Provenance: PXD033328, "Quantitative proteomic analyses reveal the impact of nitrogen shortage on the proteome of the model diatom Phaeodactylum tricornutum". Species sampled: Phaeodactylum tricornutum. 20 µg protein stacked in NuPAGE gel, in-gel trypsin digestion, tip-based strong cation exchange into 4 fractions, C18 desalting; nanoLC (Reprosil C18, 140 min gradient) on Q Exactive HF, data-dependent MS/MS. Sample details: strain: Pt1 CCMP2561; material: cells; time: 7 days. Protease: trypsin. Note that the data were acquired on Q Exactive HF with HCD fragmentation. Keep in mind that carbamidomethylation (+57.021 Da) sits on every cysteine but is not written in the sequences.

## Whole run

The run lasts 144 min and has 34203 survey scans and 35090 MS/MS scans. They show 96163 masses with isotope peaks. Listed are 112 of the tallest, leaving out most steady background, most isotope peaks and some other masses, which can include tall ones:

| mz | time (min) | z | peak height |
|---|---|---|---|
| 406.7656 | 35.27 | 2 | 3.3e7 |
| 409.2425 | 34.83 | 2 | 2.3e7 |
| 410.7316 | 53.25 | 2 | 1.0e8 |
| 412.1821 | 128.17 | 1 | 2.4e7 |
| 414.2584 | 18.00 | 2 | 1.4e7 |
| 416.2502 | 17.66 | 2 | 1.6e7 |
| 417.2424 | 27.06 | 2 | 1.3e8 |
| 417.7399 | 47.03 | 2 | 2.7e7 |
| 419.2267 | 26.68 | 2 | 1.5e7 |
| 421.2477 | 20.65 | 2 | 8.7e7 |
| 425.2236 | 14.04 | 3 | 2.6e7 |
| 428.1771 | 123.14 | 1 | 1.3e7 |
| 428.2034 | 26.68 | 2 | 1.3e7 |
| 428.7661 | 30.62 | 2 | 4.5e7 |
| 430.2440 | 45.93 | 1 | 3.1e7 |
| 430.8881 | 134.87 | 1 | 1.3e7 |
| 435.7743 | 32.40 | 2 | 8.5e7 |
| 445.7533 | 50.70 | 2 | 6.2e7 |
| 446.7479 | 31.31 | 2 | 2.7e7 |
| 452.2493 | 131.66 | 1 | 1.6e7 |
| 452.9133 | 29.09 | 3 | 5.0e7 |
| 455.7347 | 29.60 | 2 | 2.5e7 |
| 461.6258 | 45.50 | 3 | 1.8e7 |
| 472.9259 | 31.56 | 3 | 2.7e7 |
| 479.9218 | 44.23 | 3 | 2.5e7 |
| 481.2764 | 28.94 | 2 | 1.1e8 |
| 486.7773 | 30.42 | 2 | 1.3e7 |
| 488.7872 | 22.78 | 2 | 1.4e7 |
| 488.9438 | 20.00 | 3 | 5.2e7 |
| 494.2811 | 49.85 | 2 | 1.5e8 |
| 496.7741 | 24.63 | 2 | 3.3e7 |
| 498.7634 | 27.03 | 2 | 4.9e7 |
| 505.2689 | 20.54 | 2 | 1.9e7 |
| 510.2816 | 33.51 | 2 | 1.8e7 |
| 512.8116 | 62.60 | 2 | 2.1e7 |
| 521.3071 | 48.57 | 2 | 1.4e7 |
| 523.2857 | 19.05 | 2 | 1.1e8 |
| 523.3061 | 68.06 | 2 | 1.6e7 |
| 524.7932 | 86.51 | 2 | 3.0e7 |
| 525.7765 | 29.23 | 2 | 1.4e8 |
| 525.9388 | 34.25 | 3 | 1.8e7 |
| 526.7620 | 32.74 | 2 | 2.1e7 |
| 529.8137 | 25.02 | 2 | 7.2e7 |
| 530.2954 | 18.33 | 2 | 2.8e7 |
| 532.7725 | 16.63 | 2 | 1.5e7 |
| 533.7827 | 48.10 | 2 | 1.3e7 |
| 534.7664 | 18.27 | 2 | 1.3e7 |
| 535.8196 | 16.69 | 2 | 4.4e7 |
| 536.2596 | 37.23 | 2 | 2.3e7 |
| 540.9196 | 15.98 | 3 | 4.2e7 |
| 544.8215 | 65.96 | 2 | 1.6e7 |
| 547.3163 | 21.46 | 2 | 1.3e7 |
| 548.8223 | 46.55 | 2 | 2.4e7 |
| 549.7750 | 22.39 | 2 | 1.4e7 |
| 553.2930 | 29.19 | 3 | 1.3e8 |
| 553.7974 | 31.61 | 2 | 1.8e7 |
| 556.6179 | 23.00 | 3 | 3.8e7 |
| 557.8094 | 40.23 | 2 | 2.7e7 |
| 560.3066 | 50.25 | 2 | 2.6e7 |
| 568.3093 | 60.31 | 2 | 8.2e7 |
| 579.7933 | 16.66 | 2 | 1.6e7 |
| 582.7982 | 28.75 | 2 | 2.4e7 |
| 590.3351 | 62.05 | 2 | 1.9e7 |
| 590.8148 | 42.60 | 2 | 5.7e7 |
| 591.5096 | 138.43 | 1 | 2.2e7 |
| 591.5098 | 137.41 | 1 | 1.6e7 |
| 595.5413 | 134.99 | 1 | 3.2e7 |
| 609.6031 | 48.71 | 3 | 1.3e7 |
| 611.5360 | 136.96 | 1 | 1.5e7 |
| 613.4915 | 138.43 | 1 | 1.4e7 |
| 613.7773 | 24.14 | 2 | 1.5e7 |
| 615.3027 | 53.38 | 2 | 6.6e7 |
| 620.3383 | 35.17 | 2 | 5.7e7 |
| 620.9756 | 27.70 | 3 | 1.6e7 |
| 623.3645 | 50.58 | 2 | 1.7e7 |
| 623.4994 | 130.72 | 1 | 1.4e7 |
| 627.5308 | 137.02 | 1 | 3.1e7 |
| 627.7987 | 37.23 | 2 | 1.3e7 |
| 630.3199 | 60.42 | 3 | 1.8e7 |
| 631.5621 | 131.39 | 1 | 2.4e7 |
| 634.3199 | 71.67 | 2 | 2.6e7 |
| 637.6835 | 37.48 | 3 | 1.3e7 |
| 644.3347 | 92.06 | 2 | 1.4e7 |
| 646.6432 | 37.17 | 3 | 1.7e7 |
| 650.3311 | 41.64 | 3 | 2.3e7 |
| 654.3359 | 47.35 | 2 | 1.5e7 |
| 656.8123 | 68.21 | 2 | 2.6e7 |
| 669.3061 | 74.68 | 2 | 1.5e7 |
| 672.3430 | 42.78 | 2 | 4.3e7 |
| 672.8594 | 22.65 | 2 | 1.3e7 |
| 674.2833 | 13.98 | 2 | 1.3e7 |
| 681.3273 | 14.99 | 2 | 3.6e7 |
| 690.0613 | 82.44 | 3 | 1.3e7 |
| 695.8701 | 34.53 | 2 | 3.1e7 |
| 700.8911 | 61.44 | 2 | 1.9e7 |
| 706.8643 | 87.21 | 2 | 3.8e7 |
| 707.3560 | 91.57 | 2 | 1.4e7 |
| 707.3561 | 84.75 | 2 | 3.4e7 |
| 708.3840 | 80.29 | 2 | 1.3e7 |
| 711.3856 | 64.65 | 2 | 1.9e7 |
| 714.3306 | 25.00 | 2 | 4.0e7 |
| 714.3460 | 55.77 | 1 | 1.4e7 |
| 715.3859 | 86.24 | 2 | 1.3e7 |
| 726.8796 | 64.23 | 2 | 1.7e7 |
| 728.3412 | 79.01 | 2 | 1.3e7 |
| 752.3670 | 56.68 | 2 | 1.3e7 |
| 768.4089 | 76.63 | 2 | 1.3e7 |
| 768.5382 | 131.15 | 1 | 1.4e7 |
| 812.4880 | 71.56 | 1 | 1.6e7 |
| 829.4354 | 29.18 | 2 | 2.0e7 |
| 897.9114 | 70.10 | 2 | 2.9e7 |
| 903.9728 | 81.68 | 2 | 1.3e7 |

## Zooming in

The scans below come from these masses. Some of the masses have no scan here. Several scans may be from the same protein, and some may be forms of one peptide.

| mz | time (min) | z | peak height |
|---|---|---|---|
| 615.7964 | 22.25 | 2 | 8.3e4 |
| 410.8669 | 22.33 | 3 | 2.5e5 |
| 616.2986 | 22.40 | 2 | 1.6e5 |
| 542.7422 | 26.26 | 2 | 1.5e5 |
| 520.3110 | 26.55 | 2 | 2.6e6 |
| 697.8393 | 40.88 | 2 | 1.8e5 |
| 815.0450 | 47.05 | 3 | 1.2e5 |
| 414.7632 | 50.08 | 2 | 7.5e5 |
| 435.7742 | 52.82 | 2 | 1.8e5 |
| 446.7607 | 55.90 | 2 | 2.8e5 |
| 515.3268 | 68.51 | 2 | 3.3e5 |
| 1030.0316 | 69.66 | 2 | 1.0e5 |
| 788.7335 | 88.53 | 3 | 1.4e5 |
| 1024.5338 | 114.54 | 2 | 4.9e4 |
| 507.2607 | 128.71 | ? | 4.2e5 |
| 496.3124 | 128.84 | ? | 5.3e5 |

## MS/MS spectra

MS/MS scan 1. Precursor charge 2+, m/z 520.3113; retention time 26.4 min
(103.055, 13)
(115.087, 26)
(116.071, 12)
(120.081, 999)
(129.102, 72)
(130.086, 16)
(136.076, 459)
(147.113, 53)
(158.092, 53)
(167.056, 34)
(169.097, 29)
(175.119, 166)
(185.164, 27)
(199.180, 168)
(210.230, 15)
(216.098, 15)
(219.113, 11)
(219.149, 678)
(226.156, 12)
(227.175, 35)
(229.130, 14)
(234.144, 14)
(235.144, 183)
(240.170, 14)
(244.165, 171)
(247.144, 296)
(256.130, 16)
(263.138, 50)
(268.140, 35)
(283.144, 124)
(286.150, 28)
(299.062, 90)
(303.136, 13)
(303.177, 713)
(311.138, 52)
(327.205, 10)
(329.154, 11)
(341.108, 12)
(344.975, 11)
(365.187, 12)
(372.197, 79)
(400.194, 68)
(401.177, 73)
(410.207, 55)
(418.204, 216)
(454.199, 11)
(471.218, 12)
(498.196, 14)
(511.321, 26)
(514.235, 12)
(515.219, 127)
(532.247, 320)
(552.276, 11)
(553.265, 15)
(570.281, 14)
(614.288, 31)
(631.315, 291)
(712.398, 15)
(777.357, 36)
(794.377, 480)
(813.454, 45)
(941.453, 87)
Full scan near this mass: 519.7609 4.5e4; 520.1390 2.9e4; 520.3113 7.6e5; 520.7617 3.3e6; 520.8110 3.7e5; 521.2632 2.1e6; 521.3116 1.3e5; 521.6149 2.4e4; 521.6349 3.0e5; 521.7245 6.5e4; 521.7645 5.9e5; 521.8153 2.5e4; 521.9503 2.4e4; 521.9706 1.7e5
Putative peptide: LLTNSPAVPK
Reliability: 0.90
Lower-ranked matches: none
Fragment assignments: y1-H2O (129.102); y1-NH3 (130.086); y1 (147.113); a2 (199.180); y2-H2O (226.156); b2 (227.175); y2 (244.165); y5 (511.321); y7 (712.398); y8 (813.454)

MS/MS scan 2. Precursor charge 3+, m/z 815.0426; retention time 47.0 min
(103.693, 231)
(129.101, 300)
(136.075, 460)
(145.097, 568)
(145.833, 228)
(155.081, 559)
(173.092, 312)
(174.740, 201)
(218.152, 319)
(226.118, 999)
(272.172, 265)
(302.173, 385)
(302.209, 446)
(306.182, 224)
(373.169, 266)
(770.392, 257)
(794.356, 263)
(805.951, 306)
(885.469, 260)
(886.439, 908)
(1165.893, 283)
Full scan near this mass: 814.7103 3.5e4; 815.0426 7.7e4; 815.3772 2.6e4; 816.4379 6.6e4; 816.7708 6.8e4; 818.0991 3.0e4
Putative peptide: ATAEISQM(ox)LHTYADVSGTSDEAK with an M+2 precursor
Reliability: 0.60
Lower-ranked matches: none
Fragment assignments: y1-H2O (129.101); Imm-Y (136.075); a2 (145.097); b2-H2O (155.081); b2 (173.092); y2 (218.152); b3-H2O (226.118); b4 (373.169); y8 (794.356)

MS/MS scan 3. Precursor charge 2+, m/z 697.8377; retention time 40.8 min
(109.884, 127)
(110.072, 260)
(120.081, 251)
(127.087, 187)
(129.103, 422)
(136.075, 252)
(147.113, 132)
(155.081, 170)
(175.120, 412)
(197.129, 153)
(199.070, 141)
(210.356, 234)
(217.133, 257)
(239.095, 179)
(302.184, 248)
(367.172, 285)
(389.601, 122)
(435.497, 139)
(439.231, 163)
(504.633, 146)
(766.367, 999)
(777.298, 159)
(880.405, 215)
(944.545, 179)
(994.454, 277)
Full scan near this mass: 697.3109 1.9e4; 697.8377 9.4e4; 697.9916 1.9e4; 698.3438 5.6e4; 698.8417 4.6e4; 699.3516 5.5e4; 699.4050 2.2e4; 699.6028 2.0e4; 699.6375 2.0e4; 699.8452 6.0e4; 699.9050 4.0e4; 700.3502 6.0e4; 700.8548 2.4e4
Putative peptide: VGPFNNPTETYR
Reliability: 0.90
Lower-ranked matches: none
Fragment assignments: Imm-F (120.081); int GP-CO (127.087); a2 (129.103); Imm-Y (136.075); int GP (155.081); y1 (175.120); y3 (439.231); y6 (766.367); y7 (880.405); y8 (994.454)

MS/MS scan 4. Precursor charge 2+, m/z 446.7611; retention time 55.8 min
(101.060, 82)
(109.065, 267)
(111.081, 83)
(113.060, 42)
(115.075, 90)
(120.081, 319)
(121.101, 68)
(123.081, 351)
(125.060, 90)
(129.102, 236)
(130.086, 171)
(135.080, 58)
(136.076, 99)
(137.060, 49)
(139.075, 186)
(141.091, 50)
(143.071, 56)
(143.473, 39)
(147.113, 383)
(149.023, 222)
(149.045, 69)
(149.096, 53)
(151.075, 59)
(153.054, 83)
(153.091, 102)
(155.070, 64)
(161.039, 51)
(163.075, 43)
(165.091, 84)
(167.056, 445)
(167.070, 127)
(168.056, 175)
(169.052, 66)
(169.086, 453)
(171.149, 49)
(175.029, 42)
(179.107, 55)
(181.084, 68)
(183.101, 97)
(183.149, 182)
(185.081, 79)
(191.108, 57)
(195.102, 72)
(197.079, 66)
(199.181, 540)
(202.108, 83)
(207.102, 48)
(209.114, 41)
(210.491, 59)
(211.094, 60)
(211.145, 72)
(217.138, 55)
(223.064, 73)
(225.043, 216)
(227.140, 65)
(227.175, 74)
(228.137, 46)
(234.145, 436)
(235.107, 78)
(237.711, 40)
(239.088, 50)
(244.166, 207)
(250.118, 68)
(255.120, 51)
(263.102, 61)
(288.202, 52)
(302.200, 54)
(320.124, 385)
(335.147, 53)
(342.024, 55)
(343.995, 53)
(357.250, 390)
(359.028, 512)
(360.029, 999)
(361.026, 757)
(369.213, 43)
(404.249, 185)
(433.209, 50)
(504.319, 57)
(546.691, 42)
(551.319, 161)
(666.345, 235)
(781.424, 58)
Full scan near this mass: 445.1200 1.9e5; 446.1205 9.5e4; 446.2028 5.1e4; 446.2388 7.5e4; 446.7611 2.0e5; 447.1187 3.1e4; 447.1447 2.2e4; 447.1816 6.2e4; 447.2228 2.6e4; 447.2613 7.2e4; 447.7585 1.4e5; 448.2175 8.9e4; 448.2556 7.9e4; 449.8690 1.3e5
Putative peptide: IIDFGLSK
Reliability: 0.95
Lower-ranked matches: none
Fragment assignments: Imm-F (120.081); y1-H2O (129.102); y1-NH3 (130.086); y1 (147.113); a2 (199.181); b2 (227.175); y2 (234.145); int DFG (320.124); y4 (404.249); int IDFG (433.209); y5 (551.319); y6 (666.345)

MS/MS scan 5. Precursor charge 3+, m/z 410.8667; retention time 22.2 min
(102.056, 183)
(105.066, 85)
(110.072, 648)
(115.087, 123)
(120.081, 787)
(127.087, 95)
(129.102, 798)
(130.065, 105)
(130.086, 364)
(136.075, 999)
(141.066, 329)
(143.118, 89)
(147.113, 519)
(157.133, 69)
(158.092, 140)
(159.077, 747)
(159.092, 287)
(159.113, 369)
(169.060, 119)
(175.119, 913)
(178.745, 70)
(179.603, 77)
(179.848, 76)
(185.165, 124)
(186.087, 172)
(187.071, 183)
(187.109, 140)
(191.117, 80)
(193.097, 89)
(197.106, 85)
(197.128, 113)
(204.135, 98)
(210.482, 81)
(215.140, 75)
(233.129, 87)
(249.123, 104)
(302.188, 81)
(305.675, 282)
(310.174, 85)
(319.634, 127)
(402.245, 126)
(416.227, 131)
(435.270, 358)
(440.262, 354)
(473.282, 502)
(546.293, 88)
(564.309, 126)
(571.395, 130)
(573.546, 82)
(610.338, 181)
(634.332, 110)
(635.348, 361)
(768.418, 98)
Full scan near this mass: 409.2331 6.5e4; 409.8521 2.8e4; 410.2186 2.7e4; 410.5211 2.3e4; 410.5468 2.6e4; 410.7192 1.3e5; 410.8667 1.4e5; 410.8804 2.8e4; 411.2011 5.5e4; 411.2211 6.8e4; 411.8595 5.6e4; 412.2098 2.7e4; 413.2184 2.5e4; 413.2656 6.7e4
Putative peptide: DAEFASHALNR
Reliability: 0.99
Lower-ranked matches: none
Fragment assignments: Imm-E (102.056); Imm-H (110.072); Imm-F (120.081); y1-NH3 (158.092); a2 (159.077); b2-H2O (169.060); y1 (175.119); b2 (187.071); y5^2+ (305.675); y3 (402.245); y4 (473.282); y5 (610.338); y7 (768.418)

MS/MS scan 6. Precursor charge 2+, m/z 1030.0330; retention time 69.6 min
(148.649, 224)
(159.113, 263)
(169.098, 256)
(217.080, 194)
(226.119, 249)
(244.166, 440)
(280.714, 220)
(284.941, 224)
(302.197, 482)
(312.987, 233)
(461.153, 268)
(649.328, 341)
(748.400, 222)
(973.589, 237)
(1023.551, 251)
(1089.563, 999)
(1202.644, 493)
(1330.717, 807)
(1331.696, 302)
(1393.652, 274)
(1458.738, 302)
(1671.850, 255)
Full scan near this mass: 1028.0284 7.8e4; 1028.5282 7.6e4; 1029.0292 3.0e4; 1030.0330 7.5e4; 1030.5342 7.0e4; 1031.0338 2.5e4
Putative peptide: EVGPAFQQINLNVSTQTGR
Reliability: 0.90
Lower-ranked matches: none
Fragment assignments: int PA (169.098); int GPA (226.119); y6 (649.328); y7 (748.400); y10 (1089.563); y11 (1202.644); y12 (1330.717); y13 (1458.738)

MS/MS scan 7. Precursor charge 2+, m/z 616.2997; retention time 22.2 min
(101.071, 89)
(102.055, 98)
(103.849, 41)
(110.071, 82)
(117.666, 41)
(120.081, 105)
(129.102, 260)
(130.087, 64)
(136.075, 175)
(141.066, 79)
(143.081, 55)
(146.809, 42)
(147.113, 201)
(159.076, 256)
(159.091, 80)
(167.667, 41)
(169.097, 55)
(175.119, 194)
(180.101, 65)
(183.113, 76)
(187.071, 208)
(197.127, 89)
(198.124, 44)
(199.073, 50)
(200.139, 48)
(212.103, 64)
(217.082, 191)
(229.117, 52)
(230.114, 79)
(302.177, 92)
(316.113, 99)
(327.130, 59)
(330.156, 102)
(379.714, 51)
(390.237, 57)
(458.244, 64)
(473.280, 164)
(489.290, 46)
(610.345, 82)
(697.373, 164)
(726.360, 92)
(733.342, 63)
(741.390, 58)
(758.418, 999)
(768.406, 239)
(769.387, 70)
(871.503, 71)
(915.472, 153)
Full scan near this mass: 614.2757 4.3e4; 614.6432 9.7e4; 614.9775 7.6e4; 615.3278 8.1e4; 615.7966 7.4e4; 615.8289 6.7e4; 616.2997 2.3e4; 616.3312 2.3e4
Putative peptide: DAEFASHALNR with an M+1 precursor
Reliability: 0.99
Lower-ranked matches: none
Fragment assignments: Imm-E (102.055); Imm-H (110.071); Imm-F (120.081); a2 (159.076); y1 (175.119); b2 (187.071); b3 (316.113); y8^2+ (458.244); y4 (473.280); y5 (610.345); y6 (697.373); y7 (768.406); y8 (915.472)

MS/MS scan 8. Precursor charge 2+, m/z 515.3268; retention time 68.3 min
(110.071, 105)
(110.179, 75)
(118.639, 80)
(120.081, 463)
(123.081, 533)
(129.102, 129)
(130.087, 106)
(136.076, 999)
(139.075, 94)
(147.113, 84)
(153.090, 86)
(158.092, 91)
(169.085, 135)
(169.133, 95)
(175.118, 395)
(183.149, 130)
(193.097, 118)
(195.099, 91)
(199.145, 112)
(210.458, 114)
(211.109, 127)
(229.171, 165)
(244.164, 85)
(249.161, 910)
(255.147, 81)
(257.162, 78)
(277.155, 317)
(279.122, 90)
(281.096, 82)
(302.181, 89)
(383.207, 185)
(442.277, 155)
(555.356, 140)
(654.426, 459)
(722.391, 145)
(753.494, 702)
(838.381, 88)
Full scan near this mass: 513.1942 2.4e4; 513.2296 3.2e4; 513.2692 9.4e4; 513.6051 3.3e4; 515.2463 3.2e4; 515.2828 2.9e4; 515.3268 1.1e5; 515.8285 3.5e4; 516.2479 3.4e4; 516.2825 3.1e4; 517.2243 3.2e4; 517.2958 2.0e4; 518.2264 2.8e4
Putative peptide: YIVVLPVAR
Reliability: 0.99
Lower-ranked matches: none
Fragment assignments: Imm-Y (136.076); y1-NH3 (158.092); y1 (175.118); int VV (199.145); a2 (249.161); b2 (277.155); y4 (442.277); y5 (555.356); y6 (654.426); y7 (753.494)

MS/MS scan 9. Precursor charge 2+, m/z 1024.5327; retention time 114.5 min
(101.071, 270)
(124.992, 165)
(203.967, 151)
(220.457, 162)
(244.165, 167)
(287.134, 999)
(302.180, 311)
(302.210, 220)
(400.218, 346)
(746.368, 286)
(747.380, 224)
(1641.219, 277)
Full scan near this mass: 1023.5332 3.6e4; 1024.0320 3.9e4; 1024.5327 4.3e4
Putative peptide: TGQLVFEALLNNPEFEPK with an M+2 precursor
Reliability: 0.60
Lower-ranked matches: none
Fragment assignments: Imm-Q (101.071); y2 (244.165); b3 (287.134); b4 (400.218); y6 (746.368)

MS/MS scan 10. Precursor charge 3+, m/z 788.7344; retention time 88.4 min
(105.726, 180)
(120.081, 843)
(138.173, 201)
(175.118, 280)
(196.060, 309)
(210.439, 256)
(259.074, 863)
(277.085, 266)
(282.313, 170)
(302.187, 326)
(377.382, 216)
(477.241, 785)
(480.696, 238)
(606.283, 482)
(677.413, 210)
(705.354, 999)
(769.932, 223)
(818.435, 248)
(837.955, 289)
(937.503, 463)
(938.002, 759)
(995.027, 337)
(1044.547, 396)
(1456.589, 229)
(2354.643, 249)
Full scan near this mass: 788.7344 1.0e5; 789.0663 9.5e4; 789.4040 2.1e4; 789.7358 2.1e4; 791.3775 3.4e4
Putative peptide: EM(ox)VDSLADRPVVAFIVEGSSAR
Reliability: 0.90
Lower-ranked matches: none
Fragment assignments: Imm-F (120.081); y1 (175.118); b2-H2O (259.074); b2 (277.085); y5 (477.241); y6 (606.283); y7 (705.354); y8 (818.435); y18^2+ (937.503); y18^2+ M+1 (938.002); y19^2+ (995.027); y20^2+ (1044.547)

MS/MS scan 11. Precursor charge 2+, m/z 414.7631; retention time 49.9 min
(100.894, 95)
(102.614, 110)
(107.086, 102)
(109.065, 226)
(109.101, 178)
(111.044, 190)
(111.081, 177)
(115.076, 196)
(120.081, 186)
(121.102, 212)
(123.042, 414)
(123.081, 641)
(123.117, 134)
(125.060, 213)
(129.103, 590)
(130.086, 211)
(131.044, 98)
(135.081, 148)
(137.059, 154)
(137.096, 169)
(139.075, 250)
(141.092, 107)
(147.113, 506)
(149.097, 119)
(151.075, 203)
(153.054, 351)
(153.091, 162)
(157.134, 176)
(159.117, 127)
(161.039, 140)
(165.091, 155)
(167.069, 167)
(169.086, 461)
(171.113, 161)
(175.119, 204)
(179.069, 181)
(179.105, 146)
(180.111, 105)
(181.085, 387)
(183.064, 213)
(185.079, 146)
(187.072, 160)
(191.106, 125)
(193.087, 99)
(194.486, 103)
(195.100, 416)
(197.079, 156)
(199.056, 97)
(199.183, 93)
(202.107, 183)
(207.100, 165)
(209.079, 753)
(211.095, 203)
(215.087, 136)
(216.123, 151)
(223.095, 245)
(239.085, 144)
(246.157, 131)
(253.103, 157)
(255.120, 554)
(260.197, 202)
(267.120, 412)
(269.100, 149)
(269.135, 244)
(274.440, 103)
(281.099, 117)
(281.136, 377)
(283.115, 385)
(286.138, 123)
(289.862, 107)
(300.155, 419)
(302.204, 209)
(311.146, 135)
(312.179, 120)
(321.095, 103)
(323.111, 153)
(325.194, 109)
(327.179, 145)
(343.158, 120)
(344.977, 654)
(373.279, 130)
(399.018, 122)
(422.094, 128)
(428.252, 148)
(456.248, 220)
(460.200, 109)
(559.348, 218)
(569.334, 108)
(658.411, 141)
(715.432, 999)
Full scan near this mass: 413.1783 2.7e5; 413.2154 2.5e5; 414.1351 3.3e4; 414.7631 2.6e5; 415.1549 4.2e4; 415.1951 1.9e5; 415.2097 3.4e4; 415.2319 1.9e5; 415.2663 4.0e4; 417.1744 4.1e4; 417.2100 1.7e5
Putative peptide: IGVGELIK
Reliability: 0.90
Lower-ranked matches: none
Fragment assignments: y1-H2O (129.103); y1-NH3 (130.086); y1 (147.113); b2 (171.113); y2 (260.197); y3 (373.279); a5 (428.252); b5 (456.248); y5 (559.348); b6 (569.334); y6 (658.411); y7 (715.432)

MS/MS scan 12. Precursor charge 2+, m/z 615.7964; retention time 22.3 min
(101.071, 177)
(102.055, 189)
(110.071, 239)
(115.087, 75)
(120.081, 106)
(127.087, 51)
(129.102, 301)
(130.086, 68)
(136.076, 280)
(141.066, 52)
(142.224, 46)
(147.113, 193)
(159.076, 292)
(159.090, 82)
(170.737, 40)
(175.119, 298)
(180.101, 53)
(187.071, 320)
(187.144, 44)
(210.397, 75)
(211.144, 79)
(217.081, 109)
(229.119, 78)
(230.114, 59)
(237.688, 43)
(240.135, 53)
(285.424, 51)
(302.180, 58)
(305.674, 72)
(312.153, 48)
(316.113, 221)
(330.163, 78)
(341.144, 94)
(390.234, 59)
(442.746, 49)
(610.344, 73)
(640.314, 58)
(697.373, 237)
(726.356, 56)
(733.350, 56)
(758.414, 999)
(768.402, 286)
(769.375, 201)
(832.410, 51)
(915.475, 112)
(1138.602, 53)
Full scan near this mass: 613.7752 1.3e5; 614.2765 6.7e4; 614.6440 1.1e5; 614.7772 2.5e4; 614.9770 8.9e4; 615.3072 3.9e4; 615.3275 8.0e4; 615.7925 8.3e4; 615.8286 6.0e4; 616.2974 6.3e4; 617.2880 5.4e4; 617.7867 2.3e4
Same neutral mass as scan 5, at another charge and at about the same time. Shared peaks include that scan's b2, y1, y5 and y5^2+.
Putative peptide: DAEFASHALNR
Reliability: 0.99
Lower-ranked matches: none
Fragment assignments: Imm-E (102.055); Imm-H (110.071); Imm-F (120.081); a2 (159.076); y1 (175.119); b2 (187.071); y5^2+ (305.674); b3 (316.113); y5 (610.344); y6 (697.373); y8 (915.475)

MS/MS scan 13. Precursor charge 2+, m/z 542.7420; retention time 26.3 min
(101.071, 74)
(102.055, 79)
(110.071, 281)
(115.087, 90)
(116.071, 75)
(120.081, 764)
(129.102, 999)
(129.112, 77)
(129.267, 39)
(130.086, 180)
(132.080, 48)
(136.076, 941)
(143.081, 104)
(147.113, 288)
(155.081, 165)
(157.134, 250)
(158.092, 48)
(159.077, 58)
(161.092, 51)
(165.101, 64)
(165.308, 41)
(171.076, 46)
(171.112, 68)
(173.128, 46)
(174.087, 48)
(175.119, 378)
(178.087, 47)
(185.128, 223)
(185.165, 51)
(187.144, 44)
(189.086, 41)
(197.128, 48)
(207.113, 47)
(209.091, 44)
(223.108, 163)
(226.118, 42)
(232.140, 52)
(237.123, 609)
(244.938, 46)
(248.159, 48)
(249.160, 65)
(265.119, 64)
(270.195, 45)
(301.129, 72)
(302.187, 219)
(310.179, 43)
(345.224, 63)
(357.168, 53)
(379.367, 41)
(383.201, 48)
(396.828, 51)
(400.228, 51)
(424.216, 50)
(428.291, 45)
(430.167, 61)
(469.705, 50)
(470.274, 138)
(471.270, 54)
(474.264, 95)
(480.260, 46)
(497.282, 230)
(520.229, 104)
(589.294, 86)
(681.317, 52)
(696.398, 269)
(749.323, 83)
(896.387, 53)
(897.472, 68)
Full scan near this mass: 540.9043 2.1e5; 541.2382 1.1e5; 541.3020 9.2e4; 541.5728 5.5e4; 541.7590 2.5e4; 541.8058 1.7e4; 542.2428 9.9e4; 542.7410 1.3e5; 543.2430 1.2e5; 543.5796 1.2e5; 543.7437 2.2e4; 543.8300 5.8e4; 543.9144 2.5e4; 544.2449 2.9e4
Putative peptide: TSFCDEGLR
Reliability: 0.99
Lower-ranked matches: none
Fragment assignments: Imm-E (102.055); Imm-F (120.081); Imm-R (129.112); y1-NH3 (158.092); a2 (161.092); b2-H2O (171.076); y1 (175.119); b2 (189.086); y3 (345.224); y4 (474.264); y5 (589.294); y6 (749.323); y7 (896.387)

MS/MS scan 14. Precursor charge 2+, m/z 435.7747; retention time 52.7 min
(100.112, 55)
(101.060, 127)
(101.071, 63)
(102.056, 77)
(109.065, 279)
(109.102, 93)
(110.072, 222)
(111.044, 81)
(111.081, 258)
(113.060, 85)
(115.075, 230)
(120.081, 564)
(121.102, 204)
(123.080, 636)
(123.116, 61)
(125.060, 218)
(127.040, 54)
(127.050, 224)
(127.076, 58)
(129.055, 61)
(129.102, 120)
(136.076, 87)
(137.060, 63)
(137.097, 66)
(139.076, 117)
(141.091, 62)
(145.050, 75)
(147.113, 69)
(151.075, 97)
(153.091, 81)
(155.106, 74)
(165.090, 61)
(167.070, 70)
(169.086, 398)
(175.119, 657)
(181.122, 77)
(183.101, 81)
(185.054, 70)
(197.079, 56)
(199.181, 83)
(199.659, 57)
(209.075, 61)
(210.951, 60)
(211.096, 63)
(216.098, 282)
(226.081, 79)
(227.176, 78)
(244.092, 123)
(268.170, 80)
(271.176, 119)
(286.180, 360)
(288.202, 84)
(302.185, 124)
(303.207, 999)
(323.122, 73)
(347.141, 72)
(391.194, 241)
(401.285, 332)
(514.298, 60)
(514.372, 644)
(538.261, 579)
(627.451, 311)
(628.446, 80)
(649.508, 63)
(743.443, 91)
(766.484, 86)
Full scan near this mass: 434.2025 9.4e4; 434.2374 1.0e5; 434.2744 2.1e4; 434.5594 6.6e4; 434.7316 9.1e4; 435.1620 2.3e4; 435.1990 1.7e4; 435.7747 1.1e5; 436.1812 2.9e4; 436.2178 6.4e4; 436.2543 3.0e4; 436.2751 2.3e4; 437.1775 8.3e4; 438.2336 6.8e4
Putative peptide: NEILILR
Reliability: 0.98
Lower-ranked matches: none
Fragment assignments: Imm-E (102.056); y1 (175.119); a2 (216.098); b2-H2O (226.081); b2 (244.092); y2-NH3 (271.176); y2 (288.202); y3 (401.285); y4 (514.372); y5 (627.451)

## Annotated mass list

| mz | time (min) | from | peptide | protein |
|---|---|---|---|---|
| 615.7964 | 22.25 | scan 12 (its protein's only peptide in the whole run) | DAEFASHALNR | UBX domain-containing protein (A0A8J9X171) (rests on one peptide) |
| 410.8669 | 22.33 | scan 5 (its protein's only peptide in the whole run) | DAEFASHALNR | UBX domain-containing protein (A0A8J9X171) (rests on one peptide) |
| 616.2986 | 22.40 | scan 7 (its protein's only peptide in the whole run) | DAEFASHALNR with an M+1 precursor | UBX domain-containing protein (A0A8J9X171) (rests on one peptide) |
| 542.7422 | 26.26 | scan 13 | TSFCDEGLR | Plastid lipid-associated protein/fibrillin conserved domain-containing protein (A0A8J9RZW3) |
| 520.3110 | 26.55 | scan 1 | LLTNSPAVPK | Uncharacterized protein (A0A8J9S1Z5) |
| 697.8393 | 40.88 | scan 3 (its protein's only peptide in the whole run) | VGPFNNPTETYR | Transmembrane 9 superfamily member (B7G2V6) (rests on one peptide) |
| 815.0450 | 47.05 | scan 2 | ATAEISQM(ox)LHTYADVSGTSDEAK with an M+2 precursor (uncertain) | Uncharacterized protein (A0A8J9S1Z5), if the peptide is right |
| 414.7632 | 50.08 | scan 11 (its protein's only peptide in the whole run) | IGVGELIK | Uncharacterized protein (B7FP48) (rests on one peptide) |
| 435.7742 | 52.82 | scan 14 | NEILILR | Uncharacterized protein (B5Y3G3) |
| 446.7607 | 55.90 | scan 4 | IIDFGLSK | Uncharacterized protein (B5Y3G3) |
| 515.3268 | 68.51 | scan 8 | YIVVLPVAR | ATP-dependent RNA helicase (B7FR43) |
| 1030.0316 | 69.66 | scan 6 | EVGPAFQQINLNVSTQTGR | Plastid lipid-associated protein/fibrillin conserved domain-containing protein (A0A8J9RZW3) |
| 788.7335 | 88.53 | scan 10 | EM(ox)VDSLADRPVVAFIVEGSSAR | ATP-dependent RNA helicase (B7FR43) |
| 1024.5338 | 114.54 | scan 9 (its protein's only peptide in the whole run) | TGQLVFEALLNNPEFEPK with an M+2 precursor (uncertain) | NAD(P)-binding domain-containing protein (B5Y5M0), if the peptide is right (rests on one peptide) |
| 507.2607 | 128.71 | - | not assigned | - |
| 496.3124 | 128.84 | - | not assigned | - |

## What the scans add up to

- Scans 4 and 14: 2 peptides of Uncharacterized protein (PHATR_21006, B5Y3G3). These scans cover residues 74-80 and 165-172 of its 466 residues.
- Scans 6 and 13: 2 peptides of Plastid lipid-associated protein/fibrillin conserved domain-containing protein (PTTT1_LOCUS7408, A0A8J9RZW3). These scans cover residues 166-184 and 270-278 of its 303 residues.
- Scans 8 and 10: 2 peptides of ATP-dependent RNA helicase (PHATRDRAFT_43245, B7FR43). These scans cover residues 390-411 and 556-564 of its 1392 residues.